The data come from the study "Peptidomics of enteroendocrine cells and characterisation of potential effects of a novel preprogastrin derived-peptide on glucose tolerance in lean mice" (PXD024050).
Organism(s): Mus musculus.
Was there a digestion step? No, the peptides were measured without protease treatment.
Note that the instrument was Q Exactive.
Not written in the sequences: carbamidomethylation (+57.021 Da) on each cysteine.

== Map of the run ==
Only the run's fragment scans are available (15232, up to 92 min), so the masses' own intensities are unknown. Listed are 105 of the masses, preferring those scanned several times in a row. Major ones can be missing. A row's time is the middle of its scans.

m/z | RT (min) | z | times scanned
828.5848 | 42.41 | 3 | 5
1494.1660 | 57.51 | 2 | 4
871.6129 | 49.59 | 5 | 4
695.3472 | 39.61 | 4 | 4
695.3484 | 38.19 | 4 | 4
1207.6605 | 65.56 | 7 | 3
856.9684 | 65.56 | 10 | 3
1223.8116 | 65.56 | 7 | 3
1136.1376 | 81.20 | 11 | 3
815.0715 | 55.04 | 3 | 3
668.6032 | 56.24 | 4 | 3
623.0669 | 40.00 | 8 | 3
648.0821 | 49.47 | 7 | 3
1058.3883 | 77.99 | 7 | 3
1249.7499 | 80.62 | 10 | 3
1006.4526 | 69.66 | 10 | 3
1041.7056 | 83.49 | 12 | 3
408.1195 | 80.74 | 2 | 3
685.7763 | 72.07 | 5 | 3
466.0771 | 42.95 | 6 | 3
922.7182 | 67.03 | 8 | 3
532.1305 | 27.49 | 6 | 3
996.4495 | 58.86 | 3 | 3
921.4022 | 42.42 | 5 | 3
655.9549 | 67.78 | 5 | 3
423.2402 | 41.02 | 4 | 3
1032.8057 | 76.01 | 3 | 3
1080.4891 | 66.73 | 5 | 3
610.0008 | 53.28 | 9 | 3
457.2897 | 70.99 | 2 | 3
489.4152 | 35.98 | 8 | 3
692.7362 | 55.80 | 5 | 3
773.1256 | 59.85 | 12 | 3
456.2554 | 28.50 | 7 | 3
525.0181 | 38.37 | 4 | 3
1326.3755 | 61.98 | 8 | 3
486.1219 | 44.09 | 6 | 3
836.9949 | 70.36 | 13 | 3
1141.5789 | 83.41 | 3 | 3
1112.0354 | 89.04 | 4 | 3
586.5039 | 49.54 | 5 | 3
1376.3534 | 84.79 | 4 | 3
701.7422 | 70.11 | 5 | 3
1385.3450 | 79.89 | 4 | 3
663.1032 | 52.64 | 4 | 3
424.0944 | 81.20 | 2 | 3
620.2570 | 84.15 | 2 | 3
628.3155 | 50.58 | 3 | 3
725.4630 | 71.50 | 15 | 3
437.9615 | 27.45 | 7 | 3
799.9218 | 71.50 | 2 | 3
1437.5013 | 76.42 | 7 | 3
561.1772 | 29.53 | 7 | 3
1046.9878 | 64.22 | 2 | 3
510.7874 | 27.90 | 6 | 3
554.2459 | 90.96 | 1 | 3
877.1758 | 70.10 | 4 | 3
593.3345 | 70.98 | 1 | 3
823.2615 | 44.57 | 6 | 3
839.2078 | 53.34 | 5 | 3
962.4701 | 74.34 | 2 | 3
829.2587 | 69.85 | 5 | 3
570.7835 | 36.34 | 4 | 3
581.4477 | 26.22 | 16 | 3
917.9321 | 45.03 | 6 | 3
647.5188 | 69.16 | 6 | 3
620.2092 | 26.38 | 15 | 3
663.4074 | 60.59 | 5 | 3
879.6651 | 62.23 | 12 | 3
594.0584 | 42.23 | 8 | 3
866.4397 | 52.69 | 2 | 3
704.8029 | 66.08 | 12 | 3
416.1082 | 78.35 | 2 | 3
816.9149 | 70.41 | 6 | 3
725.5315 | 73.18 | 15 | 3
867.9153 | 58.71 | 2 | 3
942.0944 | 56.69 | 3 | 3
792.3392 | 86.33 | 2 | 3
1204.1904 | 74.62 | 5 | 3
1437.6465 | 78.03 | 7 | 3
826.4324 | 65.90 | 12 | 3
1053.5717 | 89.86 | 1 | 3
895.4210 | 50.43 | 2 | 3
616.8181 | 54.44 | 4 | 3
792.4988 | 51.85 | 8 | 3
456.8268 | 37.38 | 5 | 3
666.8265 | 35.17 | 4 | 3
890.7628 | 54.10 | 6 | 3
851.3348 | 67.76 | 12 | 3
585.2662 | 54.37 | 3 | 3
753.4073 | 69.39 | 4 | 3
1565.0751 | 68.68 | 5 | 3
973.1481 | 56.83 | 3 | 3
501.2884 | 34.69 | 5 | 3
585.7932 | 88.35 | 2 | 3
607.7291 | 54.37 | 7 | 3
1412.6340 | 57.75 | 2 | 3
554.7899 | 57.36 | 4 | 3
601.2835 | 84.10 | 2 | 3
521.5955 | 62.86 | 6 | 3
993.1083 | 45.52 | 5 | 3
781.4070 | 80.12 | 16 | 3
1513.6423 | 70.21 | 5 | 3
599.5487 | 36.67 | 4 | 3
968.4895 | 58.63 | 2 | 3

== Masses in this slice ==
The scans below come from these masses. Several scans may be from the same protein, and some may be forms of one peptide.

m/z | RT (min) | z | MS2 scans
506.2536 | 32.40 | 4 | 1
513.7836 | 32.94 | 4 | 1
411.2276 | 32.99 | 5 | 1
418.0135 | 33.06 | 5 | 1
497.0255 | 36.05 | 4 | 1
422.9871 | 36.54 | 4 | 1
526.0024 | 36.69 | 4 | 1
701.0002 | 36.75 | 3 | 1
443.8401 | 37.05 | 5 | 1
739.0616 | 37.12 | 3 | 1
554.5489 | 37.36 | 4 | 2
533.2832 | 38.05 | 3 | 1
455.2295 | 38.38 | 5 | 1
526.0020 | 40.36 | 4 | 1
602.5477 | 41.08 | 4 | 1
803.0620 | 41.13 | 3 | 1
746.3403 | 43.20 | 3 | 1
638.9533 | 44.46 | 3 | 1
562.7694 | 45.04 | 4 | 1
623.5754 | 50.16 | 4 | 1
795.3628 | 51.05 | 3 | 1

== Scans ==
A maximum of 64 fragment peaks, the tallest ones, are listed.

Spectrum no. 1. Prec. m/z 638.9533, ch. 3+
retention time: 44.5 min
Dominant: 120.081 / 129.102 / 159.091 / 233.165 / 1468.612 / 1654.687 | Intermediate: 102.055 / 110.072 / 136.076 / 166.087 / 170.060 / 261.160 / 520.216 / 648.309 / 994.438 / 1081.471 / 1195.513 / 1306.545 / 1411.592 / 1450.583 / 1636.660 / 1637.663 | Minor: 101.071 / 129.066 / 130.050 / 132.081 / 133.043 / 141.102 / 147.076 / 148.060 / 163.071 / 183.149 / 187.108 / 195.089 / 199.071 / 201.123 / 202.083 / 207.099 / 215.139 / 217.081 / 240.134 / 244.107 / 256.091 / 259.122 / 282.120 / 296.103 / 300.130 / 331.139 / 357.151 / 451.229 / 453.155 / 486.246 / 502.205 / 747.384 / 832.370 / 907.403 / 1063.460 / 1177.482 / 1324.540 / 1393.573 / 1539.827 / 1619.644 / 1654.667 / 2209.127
Peptide call: FLWGSENSSCVKYGHSG
Confidence: 99%
Ion assignments:
102.055 Imm-E
110.072 Imm-H
120.081 Imm-F
133.043 Imm-C(cam)
136.076 Imm-Y
159.091 Imm-W
163.071 y2
195.089 internal-GH
199.071 internal-SE-H2O
202.083 internal-NS
217.081 internal-SE
233.165 a2
244.107 internal-WG
261.160 b2
282.120 y3-H2O
300.130 y3
331.139 internal-WGS
357.151 y4
486.246 b4-H2O
502.205 y5-H2O
520.216 y5
648.309 y6
747.384 y7
907.403 y8
994.438 y9
1063.460 y10-H2O
1081.471 y10
1195.513 y11
1306.545 y12-H2O
1393.573 y13-H2O
1411.592 y13
1468.612 y14
1637.663 y15-NH3
1654.687 y15

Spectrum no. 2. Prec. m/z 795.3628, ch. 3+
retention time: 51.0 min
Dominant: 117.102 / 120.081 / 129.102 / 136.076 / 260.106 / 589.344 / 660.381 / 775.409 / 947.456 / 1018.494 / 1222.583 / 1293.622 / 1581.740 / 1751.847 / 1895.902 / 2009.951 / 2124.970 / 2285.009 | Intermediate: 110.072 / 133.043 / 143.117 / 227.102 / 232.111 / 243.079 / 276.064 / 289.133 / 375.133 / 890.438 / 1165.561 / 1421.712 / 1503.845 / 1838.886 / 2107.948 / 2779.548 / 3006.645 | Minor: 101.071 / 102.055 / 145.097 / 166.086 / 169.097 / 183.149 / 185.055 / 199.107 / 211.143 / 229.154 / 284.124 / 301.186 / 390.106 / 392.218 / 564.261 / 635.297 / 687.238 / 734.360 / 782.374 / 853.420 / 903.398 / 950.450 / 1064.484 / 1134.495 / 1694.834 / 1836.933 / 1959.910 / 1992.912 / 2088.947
Peptide call: VCDNGSGLCKAGFAGDDAPRAVF
Confidence: 99%
Ion assignments:
120.081 Imm-F
133.043 Imm-C(cam)
166.086 y1
169.097 internal-AP
232.111 a2
260.106 b2
276.064 internal-CD
284.124 internal-DAP
289.133 internal-CK
375.133 b3
390.106 internal-CDN
589.344 y5
660.381 y6
775.409 y7
782.374 y15-H2O²⁺
890.438 y8
947.456 y9
1018.494 y10
1134.495 y22-NH3²⁺
1165.561 y11
1222.583 y12
1293.622 y13
1421.712 y14
1581.740 y15
1694.834 y16
1751.847 y17
1838.886 y18
1895.902 y19
1992.912 y20-NH3
2009.951 y20
2107.948 y21-NH3
2124.970 y21
2285.009 y22

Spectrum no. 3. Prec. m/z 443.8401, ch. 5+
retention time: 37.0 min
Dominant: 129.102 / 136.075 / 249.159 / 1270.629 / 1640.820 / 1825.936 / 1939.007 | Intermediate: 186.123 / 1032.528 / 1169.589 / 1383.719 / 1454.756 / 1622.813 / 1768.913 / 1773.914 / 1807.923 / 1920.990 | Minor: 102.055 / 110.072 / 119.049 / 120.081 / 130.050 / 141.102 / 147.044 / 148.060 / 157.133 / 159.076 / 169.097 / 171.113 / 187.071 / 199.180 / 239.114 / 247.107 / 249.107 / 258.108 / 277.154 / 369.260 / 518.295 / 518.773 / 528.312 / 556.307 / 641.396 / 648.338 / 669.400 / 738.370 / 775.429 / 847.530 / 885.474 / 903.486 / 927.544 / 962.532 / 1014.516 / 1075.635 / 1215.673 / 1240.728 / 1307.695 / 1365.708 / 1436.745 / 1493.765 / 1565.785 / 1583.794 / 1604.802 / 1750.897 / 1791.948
Peptide call: YILGKGEALTHEQKERLTE
Confidence: 99%
Ion assignments:
102.055 Imm-E
110.072 Imm-H
130.050 y1-H2O
136.075 Imm-Y
148.060 y1
159.076 internal-GE-CO
171.113 internal-LG
186.123 internal-GK
187.071 internal-GE
239.114 internal-TH
249.107 y2
249.159 a2
258.108 internal-EQ
277.154 b2
518.295 y4
648.338 b12-NH3²⁺
775.429 y6
885.474 y7-H2O
903.486 y7
1014.516 y8-H2O
1032.528 y8
1169.589 y9
1270.629 y10
1365.708 y11-H2O
1383.719 y11
1436.745 y12-H2O
1454.756 y12
1565.785 y13-H2O
1583.794 y13
1622.813 y14-H2O
1640.820 y14
1750.897 y15-H2O
1768.913 y15
1807.923 y16-H2O
1825.936 y16
1939.007 y17

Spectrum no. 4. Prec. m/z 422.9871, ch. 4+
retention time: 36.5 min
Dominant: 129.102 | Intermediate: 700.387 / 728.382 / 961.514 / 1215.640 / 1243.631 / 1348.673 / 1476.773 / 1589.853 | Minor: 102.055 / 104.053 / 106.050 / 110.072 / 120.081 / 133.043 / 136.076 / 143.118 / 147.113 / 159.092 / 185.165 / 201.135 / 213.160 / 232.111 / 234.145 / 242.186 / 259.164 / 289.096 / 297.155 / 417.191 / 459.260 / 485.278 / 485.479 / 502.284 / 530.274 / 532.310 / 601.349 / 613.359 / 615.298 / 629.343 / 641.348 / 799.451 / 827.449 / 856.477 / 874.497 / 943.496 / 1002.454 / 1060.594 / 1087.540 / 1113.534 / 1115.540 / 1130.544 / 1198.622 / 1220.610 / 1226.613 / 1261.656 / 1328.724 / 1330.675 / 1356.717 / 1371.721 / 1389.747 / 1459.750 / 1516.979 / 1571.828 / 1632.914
Peptide call: VLKGACVSWRAGGIKS
Confidence: 99%
Ion assignments:
106.050 y1
133.043 Imm-C(cam)
159.092 Imm-W
185.165 a2
213.160 b2
234.145 y2
289.096 internal-GAC
417.191 internal-KGAC
532.310 y6
601.349 a6
629.343 b6
856.477 y8-H2O
874.497 y8
943.496 y9-H2O
961.514 y9
1060.594 y10
1220.610 y11
1330.675 y13-H2O
1348.673 y13
1459.750 y14-NH3
1476.773 y14
1571.828 y15-H2O
1589.853 y15

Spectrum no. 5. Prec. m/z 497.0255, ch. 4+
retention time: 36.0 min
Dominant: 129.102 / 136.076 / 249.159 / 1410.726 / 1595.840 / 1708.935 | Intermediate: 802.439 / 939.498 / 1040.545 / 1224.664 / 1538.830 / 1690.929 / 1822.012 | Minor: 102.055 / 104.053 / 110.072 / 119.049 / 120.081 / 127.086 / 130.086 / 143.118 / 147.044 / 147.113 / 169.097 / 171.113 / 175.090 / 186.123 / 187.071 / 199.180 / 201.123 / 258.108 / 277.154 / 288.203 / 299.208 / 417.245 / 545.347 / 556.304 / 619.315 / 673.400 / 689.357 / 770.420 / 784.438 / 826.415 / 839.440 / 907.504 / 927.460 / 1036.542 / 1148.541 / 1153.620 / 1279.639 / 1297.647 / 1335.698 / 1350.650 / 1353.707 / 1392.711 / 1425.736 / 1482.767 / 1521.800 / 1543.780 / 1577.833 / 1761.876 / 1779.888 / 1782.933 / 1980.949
Compared with scan 3, the neutral mass is about 230.09 Da lighter. The peaks in common include that scan's b2. Moved by the same mass: that scan's y4 to 288.203 (y2 here), y7 to 673.400 (y5 here), y8 to 802.439 (y6 here), y9 to 939.498 (y7 here), y10 to 1040.545 (y8 here).
Peptide call: YILGKGEALTHEQKERL
Confidence: 99%
Ion assignments:
102.055 Imm-E
110.072 Imm-H
136.076 Imm-Y
143.118 internal-LG-CO
171.113 internal-LG
186.123 internal-GK
187.071 internal-GE
249.159 a2
258.108 internal-EQ
277.154 b2
288.203 y2
299.208 internal-LGK
417.245 y3
673.400 y5
802.439 y6
939.498 y7
1040.545 y8
1153.620 y9
1224.664 y10
1335.698 y11-H2O
1353.707 y11
1392.711 y12-H2O
1410.726 y12
1521.800 y13-NH3
1538.830 y13
1577.833 y14-H2O
1595.840 y14
1690.929 y15-H2O
1708.935 y15
1822.012 y16

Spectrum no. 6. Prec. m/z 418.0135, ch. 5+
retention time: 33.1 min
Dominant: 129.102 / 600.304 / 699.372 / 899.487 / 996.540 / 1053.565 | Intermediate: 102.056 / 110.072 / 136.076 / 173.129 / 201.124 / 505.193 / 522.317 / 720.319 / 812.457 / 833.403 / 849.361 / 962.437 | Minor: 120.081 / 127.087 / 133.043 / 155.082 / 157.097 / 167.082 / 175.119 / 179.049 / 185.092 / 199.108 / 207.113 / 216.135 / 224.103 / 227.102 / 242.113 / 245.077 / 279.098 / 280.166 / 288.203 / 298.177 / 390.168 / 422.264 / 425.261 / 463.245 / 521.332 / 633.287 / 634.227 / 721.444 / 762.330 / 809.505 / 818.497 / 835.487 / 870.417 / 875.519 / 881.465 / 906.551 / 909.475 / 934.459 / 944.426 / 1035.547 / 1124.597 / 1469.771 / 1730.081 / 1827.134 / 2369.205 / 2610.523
Peptide call: ISKPEYDEAGPSIVHRKC
Confidence: 98%
Ion assignments:
102.056 Imm-E
110.072 Imm-H
127.087 internal-GP-CO
133.043 Imm-C(cam)
136.076 Imm-Y
155.082 internal-GP
157.097 internal-PS-CO
167.082 internal-PS-H2O
173.129 a2
179.049 y1
185.092 internal-PS
199.108 internal-PE-CO
201.124 b2
216.135 internal-SK
224.103 internal-GPS-H2O
227.102 internal-PE
242.113 internal-GPS
245.077 internal-DE
279.098 internal-YD
280.166 internal-PSI-H2O
298.177 internal-PSI
390.168 internal-PEY
422.264 internal-HRK
463.245 y3
505.193 internal-PEYD
521.332 internal-VHRK
600.304 y4
699.372 y5
812.457 y6
833.403 b7
870.417 y15-H2O²⁺
899.487 y7
934.459 y16-H2O²⁺
996.540 y8
1035.547 y9-H2O
1053.565 y9
1124.597 y10

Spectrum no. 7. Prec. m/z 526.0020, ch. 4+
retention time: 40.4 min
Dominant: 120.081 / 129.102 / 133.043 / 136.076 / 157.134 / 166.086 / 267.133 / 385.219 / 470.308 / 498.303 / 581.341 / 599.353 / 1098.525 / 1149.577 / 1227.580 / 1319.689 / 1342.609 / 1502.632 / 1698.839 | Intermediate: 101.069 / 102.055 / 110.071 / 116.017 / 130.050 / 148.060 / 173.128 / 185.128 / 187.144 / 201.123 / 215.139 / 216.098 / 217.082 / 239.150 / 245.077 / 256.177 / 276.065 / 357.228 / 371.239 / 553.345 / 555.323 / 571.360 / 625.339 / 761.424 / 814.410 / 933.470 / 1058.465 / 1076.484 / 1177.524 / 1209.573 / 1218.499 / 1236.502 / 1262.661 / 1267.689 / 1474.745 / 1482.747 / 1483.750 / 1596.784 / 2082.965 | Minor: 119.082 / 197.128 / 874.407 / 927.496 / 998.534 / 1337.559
Peptide call: VREITCDEGCQKMKVTF
Confidence: 99%
Ion assignments:
102.055 Imm-E
120.081 b2-NH3²⁺
133.043 Imm-C(cam)
166.086 y1
239.150 b2-NH3
256.177 b2
267.133 y2
357.228 a3
385.219 b3
470.308 a4
498.303 b4
581.341 b5-H2O
599.353 b5
625.339 y5
874.407 b7
1209.573 y10-H2O
1227.580 y10
1342.609 y11
1502.632 y12

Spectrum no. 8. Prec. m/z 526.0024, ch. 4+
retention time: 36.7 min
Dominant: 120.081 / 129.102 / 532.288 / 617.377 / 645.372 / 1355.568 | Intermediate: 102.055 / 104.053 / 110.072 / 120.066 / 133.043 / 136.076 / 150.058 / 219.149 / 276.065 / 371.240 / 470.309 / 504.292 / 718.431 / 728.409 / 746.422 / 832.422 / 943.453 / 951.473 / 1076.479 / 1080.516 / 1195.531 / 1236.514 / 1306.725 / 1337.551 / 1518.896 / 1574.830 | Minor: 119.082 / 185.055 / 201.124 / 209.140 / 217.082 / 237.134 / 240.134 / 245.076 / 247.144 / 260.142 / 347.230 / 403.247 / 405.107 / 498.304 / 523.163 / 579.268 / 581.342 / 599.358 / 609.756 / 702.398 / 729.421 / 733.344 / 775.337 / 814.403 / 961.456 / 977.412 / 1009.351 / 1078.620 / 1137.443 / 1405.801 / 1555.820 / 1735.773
Peptide call: FVREITCDEGCQKMKVT
Confidence: 99%
Ion assignments:
102.055 y1-H2O
104.053 Imm-M
120.066 y1
120.081 Imm-F
133.043 Imm-C(cam)
201.124 y2-H2O
217.082 internal-DE-CO
219.149 a2
245.076 internal-DE
247.144 b2
260.142 internal-KM
276.065 internal-CD
347.230 y3
403.247 b3
405.107 internal-CDE
498.304 internal-VREI
504.292 a4
532.288 b4
617.377 a5
645.372 b5
728.409 b6-H2O
746.422 b6
951.473 y8
1080.516 y9
1195.531 y10
1337.551 y11-H2O
1355.568 y11

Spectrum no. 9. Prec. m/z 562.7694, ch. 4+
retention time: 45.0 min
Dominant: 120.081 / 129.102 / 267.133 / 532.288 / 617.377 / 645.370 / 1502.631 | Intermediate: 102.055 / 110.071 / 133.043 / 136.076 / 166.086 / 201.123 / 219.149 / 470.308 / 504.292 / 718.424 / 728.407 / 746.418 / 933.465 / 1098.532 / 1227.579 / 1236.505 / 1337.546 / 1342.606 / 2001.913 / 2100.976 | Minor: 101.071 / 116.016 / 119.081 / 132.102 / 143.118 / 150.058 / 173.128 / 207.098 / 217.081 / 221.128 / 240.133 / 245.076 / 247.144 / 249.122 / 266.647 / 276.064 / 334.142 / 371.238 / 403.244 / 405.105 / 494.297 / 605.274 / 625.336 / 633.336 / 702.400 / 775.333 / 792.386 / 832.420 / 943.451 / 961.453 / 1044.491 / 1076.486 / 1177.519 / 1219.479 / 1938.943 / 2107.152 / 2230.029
Compared with scan 8, the neutral mass is about 147.07 Da heavier. The peaks in common include that scan's b2, b3, b4, b5 and b6. Shifted by that mass: that scan's y1 to 267.133 (y2 here), y3 to 494.297 (y4 here), y8 to 1098.532 (y9 here), y9 to 1227.579 (y10 here), y10 to 1342.606 (y11 here).
Peptide call: FVREITCDEGCQKMKVTF
Confidence: 99%
Ion assignments:
101.071 Imm-Q
102.055 Imm-E
120.081 Imm-F
133.043 Imm-C(cam)
166.086 y1
173.128 internal-VT-CO
201.123 internal-VT
217.081 internal-DE-CO
219.149 a2
245.076 internal-DE
247.144 b2
249.122 y2-H2O
266.647 b4²⁺
267.133 y2
276.064 internal-CD
403.244 b3
405.105 internal-CDE
494.297 y4
504.292 a4
532.288 b4
617.377 a5
625.336 y5
645.370 b5
718.424 a6
728.407 b6-H2O
746.418 b6
1098.532 y9
1227.579 y10
1342.606 y11
1502.631 y12
2001.913 y16
2100.976 y17

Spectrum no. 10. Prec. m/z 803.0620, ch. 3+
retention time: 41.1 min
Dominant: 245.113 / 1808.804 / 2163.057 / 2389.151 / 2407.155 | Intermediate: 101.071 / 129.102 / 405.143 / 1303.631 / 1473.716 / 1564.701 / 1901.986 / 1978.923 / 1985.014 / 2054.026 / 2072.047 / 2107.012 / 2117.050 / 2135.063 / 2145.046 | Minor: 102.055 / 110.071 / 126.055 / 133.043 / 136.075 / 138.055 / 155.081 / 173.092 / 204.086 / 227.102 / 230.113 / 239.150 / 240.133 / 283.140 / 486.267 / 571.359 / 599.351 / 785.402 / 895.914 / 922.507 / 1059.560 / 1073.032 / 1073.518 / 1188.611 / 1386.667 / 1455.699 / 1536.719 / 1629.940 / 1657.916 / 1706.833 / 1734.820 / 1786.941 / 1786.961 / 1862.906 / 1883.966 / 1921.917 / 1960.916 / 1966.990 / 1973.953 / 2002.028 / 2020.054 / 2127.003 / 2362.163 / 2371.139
Peptide call: ATQKGIPAGNLRELAHEDTCPE
Confidence: 90%
Ion assignments:
101.071 Imm-Q
102.055 Imm-E
110.071 Imm-H
133.043 Imm-C(cam)
155.081 b2-H2O
173.092 b2
227.102 y2-H2O
230.113 internal-TQ
245.113 y2
283.140 b3-H2O
405.143 y3
486.267 b5
571.359 a6
599.351 b6
895.914 y16-H2O²⁺
1073.032 b20-H2O²⁺
1073.518 b20-NH3²⁺
1657.916 b16
1786.961 b17
1808.804 y16
1883.966 b18-H2O
1901.986 b18
1921.917 y17
1960.916 y18-H2O
1978.923 y18
1985.014 b19-H2O
2107.012 y19
2135.063 a20
2145.046 b20-H2O
2163.057 b20
2407.155 precursor

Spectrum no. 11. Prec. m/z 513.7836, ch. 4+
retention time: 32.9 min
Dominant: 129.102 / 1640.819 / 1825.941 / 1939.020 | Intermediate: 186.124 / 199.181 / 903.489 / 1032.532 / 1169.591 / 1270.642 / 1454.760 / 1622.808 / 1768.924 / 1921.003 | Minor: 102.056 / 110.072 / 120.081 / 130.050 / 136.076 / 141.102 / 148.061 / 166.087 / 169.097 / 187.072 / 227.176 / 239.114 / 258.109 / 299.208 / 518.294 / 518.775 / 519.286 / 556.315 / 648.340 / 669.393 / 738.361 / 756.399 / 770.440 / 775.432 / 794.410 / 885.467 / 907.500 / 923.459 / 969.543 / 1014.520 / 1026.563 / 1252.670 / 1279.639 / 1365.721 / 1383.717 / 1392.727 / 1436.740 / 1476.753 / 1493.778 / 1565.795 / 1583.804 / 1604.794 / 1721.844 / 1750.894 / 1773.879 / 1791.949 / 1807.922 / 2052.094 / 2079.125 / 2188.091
Compared with scan 3, the neutral mass is about 163.06 Da lighter. Recurring here: that scan's y10, y11, y12, y13, y14, y15, y16 and y17.
Peptide call: ILGKGEALTHEQKERLTE
Confidence: 99%
Ion assignments:
102.056 Imm-E
110.072 Imm-H
130.050 y1-H2O
148.061 y1
186.124 internal-GK
187.072 internal-GE
199.181 a2
227.176 b2
239.114 internal-TH
258.109 internal-EQ
299.208 internal-LGK
518.294 y4
669.393 b7
775.432 y6
903.489 y7
1014.520 y8-H2O
1026.563 precursor²⁺
1032.532 y8
1169.591 y9
1270.642 y10
1365.721 y11-H2O
1383.717 y11
1436.740 y12-H2O
1454.760 y12
1565.795 y13-H2O
1583.804 y13
1622.808 y14-H2O
1640.819 y14
1750.894 y15-H2O
1768.924 y15
1807.922 y16-H2O
1825.941 y16
1921.003 y17-H2O
1939.020 y17

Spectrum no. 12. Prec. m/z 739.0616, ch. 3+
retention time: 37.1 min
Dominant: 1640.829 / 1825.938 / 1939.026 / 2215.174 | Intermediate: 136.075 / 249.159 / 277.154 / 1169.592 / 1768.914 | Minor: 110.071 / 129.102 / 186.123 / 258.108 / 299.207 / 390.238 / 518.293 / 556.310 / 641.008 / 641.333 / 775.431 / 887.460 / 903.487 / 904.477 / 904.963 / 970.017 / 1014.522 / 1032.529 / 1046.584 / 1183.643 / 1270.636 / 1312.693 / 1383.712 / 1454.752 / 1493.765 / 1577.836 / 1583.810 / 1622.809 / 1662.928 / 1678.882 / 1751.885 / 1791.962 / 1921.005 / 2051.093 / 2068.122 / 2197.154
Same neutral mass as scan 3, at another charge and at about the same time. The peaks in common include that scan's y10, y11, y12, y13, y14, y15, y16 and y17.
Peptide call: YILGKGEALTHEQKERLTE
Confidence: 99%
Ion assignments:
110.071 Imm-H
136.075 Imm-Y
186.123 internal-GK
249.159 a2
258.108 internal-EQ
277.154 b2
299.207 internal-LGK
390.238 b3
518.293 y4
775.431 y6
903.487 y7
904.477 y16-H2O²⁺
904.963 y16-NH3²⁺
970.017 y17²⁺
1014.522 y8-H2O
1032.529 y8
1046.584 b10
1169.592 y9
1183.643 b11
1270.636 y10
1312.693 b12
1383.712 y11
1454.752 y12
1583.810 y13
1622.809 y14-H2O
1640.829 y14
1751.885 y15-NH3
1768.914 y15
1825.938 y16
1921.005 y17-H2O
1939.026 y17
2051.093 b18-NH3
2068.122 b18
2215.174 precursor

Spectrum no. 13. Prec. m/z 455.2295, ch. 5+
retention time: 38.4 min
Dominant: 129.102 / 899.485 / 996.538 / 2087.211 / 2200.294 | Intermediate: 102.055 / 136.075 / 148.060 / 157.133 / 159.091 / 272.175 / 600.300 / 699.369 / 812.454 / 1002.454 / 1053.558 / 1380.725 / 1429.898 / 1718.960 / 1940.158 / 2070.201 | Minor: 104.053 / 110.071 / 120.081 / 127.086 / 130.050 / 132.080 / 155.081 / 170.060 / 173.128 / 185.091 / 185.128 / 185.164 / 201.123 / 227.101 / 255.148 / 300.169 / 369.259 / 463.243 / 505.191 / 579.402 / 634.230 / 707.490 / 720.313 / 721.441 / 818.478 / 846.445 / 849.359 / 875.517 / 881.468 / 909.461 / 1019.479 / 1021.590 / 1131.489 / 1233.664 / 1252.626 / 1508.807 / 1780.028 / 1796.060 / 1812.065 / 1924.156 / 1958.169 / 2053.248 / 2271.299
Compared with scan 6, this peptide measures about 186.08 Da heavier. Shared peaks include scan 6's y3, y4, y5, y6, y7, y8 and y9. Shifted by that mass: that scan's b7 to 1019.479 (b8 here).
Peptide call: WISKPEYDEAGPSIVHRKC
Confidence: 99%
Ion assignments:
102.055 Imm-E
110.071 Imm-H
136.075 Imm-Y
159.091 Imm-W
272.175 a2
300.169 b2
463.243 y3
505.191 internal-PEYD
600.300 y4
634.230 internal-PEYDE
699.369 y5
812.454 y6
881.468 y7-H2O
899.485 y7
996.538 y8
1002.454 b8-NH3
1019.479 b8
1053.558 y9
1131.489 b9-NH3

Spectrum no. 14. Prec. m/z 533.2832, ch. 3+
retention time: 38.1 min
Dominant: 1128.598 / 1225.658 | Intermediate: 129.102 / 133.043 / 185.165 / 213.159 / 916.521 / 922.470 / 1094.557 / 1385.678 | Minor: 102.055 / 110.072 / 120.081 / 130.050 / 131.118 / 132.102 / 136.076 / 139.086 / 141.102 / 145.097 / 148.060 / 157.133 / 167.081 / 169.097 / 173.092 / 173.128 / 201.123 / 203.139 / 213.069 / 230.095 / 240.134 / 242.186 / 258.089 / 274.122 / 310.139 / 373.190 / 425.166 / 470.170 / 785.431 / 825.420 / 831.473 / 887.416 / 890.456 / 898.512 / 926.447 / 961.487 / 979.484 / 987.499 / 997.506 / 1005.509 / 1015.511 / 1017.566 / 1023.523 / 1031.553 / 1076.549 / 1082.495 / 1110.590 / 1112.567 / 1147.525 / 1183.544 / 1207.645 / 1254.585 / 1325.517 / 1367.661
Peptide call: VLCPPDQREAKTAL
Confidence: 99%
Ion assignments:
102.055 Imm-E
132.102 y1
133.043 Imm-C(cam)
145.097 internal-TA-CO
173.092 internal-TA
185.165 a2
203.139 y2
213.159 b2
230.095 internal-CP-CO
258.089 internal-CP
274.122 internal-LC
310.139 internal-PPD
373.190 b3
470.170 internal-CPPD
898.512 y8-H2O
916.521 y8
1031.553 y9
1110.590 y10-H2O
1128.598 y10
1207.645 y11-H2O
1225.658 y11
1367.661 y12-H2O
1385.678 y12

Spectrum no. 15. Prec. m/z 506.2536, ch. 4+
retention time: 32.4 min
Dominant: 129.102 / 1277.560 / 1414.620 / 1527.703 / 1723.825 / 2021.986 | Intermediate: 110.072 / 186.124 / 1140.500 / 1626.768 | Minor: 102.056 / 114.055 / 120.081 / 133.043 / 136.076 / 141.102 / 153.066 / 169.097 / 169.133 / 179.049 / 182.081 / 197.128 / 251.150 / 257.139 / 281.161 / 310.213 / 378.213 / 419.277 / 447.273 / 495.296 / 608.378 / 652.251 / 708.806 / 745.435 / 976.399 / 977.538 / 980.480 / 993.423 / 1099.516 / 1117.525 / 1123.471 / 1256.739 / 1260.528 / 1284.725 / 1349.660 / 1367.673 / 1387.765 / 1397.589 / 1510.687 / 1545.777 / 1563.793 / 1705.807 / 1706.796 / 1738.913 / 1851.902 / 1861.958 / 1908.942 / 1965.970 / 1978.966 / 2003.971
Peptide call: (ac)-AGKPVLHHFNARGRMEC
Confidence: 99%
Ion assignments:
102.056 Imm-E
110.072 Imm-H
114.055 b1
120.081 Imm-F
133.043 Imm-C(cam)
153.066 b2-H2O
169.133 internal-PV-CO
179.049 y1
186.124 internal-GK
197.128 internal-PV
251.150 internal-LH
281.161 b3-H2O
310.213 internal-PVL
378.213 b4-H2O
447.273 internal-PVLH
495.296 b5
608.378 b6
652.251 y5
745.435 b7
976.399 y8-NH3
993.423 y8
1123.471 y9-NH3
1140.500 y9
1260.528 y10-NH3
1277.560 y10
1397.589 y11-NH3
1414.620 y11
1510.687 y12-NH3
1527.703 y12
1626.768 y13
1705.807 y14-H2O
1706.796 y14-NH3
1723.825 y14
1851.902 y15
1908.942 y16
2021.986 precursor

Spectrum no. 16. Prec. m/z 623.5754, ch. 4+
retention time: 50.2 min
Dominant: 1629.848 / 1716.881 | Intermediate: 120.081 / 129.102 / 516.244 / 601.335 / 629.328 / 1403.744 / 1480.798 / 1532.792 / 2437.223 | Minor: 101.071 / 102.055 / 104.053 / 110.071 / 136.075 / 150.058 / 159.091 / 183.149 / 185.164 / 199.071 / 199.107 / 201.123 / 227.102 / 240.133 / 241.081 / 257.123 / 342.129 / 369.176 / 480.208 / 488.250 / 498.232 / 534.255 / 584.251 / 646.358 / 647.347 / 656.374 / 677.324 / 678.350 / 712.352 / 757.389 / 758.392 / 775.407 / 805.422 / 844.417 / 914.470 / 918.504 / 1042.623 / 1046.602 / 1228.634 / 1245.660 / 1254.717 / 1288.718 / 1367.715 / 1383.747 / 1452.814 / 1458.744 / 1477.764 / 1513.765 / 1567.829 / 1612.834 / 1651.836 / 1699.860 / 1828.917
Peptide call: EEKFIQSPEDLEKLKKDGNLM
Confidence: 99%
Ion assignments:
101.071 Imm-Q
102.055 a1
104.053 Imm-M
120.081 Imm-F
150.058 y1
199.107 internal-PE-CO
227.102 internal-PE
241.081 b2-H2O
342.129 internal-PED
369.176 b3-H2O
516.244 b4-H2O
534.255 b4
584.251 internal-PEDLE
629.328 b5-H2O
647.347 b5
677.324 y6
712.352 internal-PEDLEK
757.389 b6-H2O
758.392 y13-NH3²⁺
805.422 y7
844.417 b7-H2O
914.470 y16-NH3²⁺
918.504 y8
1046.602 y9
1288.718 y11
1403.744 y12
1532.792 y13
1612.834 y14-NH3
1629.848 y14
1699.860 y15-NH3
1716.881 y15

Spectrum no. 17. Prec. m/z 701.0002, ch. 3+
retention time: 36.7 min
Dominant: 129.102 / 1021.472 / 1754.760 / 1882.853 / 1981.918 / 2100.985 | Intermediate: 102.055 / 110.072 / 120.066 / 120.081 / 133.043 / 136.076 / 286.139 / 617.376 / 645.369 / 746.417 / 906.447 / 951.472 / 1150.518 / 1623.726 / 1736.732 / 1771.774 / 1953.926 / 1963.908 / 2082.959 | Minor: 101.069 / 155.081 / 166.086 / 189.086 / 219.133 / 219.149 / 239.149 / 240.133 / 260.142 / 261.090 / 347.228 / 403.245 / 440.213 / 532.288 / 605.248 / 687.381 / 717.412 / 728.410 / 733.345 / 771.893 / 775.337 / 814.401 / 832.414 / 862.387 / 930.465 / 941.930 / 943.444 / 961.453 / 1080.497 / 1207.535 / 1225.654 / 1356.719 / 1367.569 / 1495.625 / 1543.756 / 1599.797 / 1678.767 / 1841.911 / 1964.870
The same neutral mass as scan 8, in a different charge state and at about the same time. Shared peaks include that scan's b3, b4, b5, b6, y1, y3 and y8.
Peptide call: FVREITCDEGCQKMKVT
Confidence: 99%
Ion assignments:
102.055 y1-H2O
120.066 y1
120.081 Imm-F
133.043 Imm-C(cam)
219.133 y2
219.149 a2
260.142 internal-KM
347.228 y3
403.245 b3
532.288 b4
617.376 a5
645.369 b5
728.410 b6-H2O
746.417 b6
906.447 b7
941.930 b15²⁺
951.472 y8
1021.472 b8
1150.518 b9
1207.535 b10
1367.569 b11
1495.625 b12
1623.726 b13
1754.760 b14
1882.853 b15
1953.926 y16
1963.908 b16-H2O
1981.918 b16
2100.985 precursor

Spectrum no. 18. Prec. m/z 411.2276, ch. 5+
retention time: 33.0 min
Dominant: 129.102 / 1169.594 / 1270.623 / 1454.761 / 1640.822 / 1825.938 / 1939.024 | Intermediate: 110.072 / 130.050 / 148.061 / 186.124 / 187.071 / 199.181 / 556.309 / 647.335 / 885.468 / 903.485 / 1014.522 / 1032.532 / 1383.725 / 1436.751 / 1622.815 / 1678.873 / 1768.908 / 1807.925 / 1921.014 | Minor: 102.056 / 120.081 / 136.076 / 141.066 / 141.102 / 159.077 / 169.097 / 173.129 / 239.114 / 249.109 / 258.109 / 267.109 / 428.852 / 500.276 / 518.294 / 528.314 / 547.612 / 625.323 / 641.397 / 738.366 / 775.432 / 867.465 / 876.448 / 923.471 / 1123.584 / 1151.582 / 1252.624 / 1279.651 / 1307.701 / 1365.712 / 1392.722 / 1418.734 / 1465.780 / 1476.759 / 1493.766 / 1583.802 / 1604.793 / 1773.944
The same neutral mass as scan 11, in a different charge state and at about the same time. Shared peaks include scan 11's y9, y11, y12, y13, y14, y15, y16 and y17.
Peptide call: ILGKGEALTHEQKERLTE
Confidence: 99%
Ion assignments:
102.056 Imm-E
110.072 Imm-H
130.050 y1-H2O
148.061 y1
159.077 internal-GE-CO
186.124 internal-GK
187.071 internal-GE
199.181 a2
239.114 internal-TH
249.109 y2
258.109 internal-EQ
267.109 internal-HE
518.294 y4
547.612 y14³⁺
647.335 y5
775.432 y6
876.448 y15-NH3²⁺
903.485 y7
1014.522 y8-H2O
1032.532 y8
1151.582 y9-H2O
1169.594 y9
1252.624 y10-H2O
1365.712 y11-H2O
1383.725 y11
1436.751 y12-H2O
1454.761 y12
1583.802 y13
1622.815 y14-H2O
1640.822 y14
1768.908 y15
1807.925 y16-H2O
1825.938 y16
1921.014 y17-H2O
1939.024 y17

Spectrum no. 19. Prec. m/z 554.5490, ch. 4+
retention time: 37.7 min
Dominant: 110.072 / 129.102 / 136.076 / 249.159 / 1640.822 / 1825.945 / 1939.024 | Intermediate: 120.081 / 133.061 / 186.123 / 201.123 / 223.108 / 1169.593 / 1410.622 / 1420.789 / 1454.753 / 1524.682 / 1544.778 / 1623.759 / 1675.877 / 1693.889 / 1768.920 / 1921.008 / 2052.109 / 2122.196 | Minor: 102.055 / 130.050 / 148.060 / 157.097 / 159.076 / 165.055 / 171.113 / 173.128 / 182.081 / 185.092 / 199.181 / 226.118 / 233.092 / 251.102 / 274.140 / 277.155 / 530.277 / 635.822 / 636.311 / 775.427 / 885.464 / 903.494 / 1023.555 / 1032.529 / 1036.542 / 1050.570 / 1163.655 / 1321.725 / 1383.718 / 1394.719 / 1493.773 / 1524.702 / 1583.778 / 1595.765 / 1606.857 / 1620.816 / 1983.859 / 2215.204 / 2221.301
The same neutral mass as scan 3, in a different charge state. The peaks in common include that scan's y8, y9, y11, y12, y14, y15, y16 and y17.
Peptide call: YILGKGEALTHEQKERLTE
Confidence: 99%
Ion assignments:
102.055 Imm-E
110.072 Imm-H
130.050 y1-H2O
136.076 Imm-Y
148.060 y1
171.113 internal-LG
186.123 internal-GK
249.159 a2
277.155 b2
635.822 y10²⁺
775.427 y6
903.494 y7
1032.529 y8
1169.593 y9
1383.718 y11
1454.753 y12
1640.822 y14
1768.920 y15
1825.945 y16
1921.008 y17-H2O
1939.024 y17
2052.109 y18

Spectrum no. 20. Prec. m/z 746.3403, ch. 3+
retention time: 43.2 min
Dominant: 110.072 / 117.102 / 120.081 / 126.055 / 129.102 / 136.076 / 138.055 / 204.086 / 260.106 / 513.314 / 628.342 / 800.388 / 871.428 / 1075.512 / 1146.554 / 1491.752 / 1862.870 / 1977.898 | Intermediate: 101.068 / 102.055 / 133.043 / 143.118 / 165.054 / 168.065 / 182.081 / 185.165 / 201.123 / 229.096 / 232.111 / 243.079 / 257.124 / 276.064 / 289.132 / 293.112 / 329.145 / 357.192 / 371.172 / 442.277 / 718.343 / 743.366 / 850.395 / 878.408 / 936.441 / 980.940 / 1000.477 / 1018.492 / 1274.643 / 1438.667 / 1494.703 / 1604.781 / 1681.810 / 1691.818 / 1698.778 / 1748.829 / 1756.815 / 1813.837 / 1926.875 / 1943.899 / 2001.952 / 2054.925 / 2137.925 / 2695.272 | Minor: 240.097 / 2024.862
Relative to scan 2, the neutral mass is about 147.07 Da lighter. The peaks in common include scan 2's b2. Moved by the same mass: scan 2's y5 to 442.277 (y4 here), y6 to 513.314 (y5 here), y7 to 628.342 (y6 here), y8 to 743.366 (y7 here), y9 to 800.388 (y8 here).
Peptide call: VCDNGSGLCKAGFAGDDAPRAV
Confidence: 99%
Ion assignments:
120.081 Imm-F
133.043 Imm-C(cam)
232.111 a2
260.106 b2
276.064 internal-CD
289.132 internal-CK
442.277 y4
513.314 y5
628.342 y6
743.366 y7
800.388 y8
871.428 y9
980.940 y20-NH3²⁺
1000.477 y10-H2O
1018.492 y10
1075.512 y11
1146.554 y12
1274.643 y13
1604.781 y16
1691.818 y17
1748.829 y18
1862.870 y19
1977.898 y20
2137.925 y21

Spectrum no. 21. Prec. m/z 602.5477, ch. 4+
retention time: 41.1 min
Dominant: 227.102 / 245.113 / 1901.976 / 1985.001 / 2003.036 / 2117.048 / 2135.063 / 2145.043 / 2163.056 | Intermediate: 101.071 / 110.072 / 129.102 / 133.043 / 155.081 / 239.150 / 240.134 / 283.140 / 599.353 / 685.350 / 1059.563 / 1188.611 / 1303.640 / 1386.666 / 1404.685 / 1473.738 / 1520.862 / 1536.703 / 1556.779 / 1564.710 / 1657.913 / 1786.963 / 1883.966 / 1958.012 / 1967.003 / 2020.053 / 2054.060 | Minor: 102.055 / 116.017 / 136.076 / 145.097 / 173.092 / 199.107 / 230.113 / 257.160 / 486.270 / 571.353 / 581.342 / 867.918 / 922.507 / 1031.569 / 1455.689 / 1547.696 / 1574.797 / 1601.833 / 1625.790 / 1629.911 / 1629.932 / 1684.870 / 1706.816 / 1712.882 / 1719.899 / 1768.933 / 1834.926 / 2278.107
Same neutral mass as scan 10, at another charge and at about the same time. Shared peaks include scan 10's b2, b5, b6, b16, b17, b18, b20 and y2.
Peptide call: ATQKGIPAGNLRELAHEDTCPE
Confidence: 90%
Ion assignments:
101.071 Imm-Q
102.055 Imm-E
110.072 Imm-H
133.043 Imm-C(cam)
145.097 a2
155.081 b2-H2O
173.092 b2
227.102 y2-H2O
230.113 internal-TQ
245.113 y2
257.160 internal-QK
283.140 b3-H2O
486.270 b5
571.353 a6
581.342 b6-H2O
599.353 b6
1520.862 b15
1629.911 a16
1657.913 b16
1768.933 b17-H2O
1786.963 b17
1883.966 b18-H2O
1901.976 b18
1985.001 b19-H2O
2003.036 b19
2135.063 a20
2145.043 b20-H2O
2163.056 b20

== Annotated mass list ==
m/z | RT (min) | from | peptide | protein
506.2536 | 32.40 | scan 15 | (ac)-AGKPVLHHFNARGRMEC | a variant or close relative of Gsta1
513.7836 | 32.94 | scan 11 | ILGKGEALTHEQKERLTE | Obp1b
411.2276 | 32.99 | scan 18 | ILGKGEALTHEQKERLTE | Obp1b
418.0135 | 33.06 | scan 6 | ISKPEYDEAGPSIVHRKC | Actg2
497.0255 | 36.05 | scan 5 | YILGKGEALTHEQKERL | Obp1b
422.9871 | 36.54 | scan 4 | VLKGACVSWRAGGIKS | Dcpp2
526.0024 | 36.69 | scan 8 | FVREITCDEGCQKMKVT | Obp1b
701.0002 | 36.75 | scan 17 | FVREITCDEGCQKMKVT | Obp1b
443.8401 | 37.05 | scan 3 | YILGKGEALTHEQKERLTE | Obp1b
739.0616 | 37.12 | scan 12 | YILGKGEALTHEQKERLTE | Obp1b
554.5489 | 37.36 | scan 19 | YILGKGEALTHEQKERLTE | Obp1b
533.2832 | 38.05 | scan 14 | VLCPPDQREAKTAL | Gsta1 (or a close relative)
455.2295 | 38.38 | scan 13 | WISKPEYDEAGPSIVHRKC | Actg2
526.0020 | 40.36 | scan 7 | VREITCDEGCQKMKVTF | Obp1b
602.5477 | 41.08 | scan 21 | ATQKGIPAGNLRELAHEDTCPE | Obp1b
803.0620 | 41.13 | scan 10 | ATQKGIPAGNLRELAHEDTCPE | Obp1b
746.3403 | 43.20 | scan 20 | VCDNGSGLCKAGFAGDDAPRAV | Actg2 (or a close relative)
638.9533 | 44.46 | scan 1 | FLWGSENSSCVKYGHSG | Dcpp2
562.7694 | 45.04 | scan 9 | FVREITCDEGCQKMKVTF | Obp1b
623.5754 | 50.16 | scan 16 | EEKFIQSPEDLEKLKKDGNLM | Gsta1 (or a close relative)
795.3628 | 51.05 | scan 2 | VCDNGSGLCKAGFAGDDAPRAVF | Actg2 (or a close relative)

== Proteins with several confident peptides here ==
- Scans 1 and 4: 2 peptides of Demilune cell and parotid protein 2 (Dcpp2, E9PYC2). These scans cover residues 137-152 and 155-171 of its 171 residues.
- Scans 2, 6, 13 and 20: 4 peptides of Actin, gamma-enteric smooth muscle (Actg2, P63268). These scans cover residues 10-32 and 357-375 of its 376 residues. 2 of the peptides could also come from a close relative.
- Scans 3, 5, 7, 8, 9, 10, 11, 12, 17, 18, 19 and 21: 7 peptides of Odorant-binding protein 1b (Obp1b, A2AEP0). These scans cover residues 51-68, 130-148 and 150-171 of its 171 residues.
- Scans 14, 15 and 16: 3 peptides of Glutathione S-transferase A1 (Gsta1, P13745) or of its close relatives.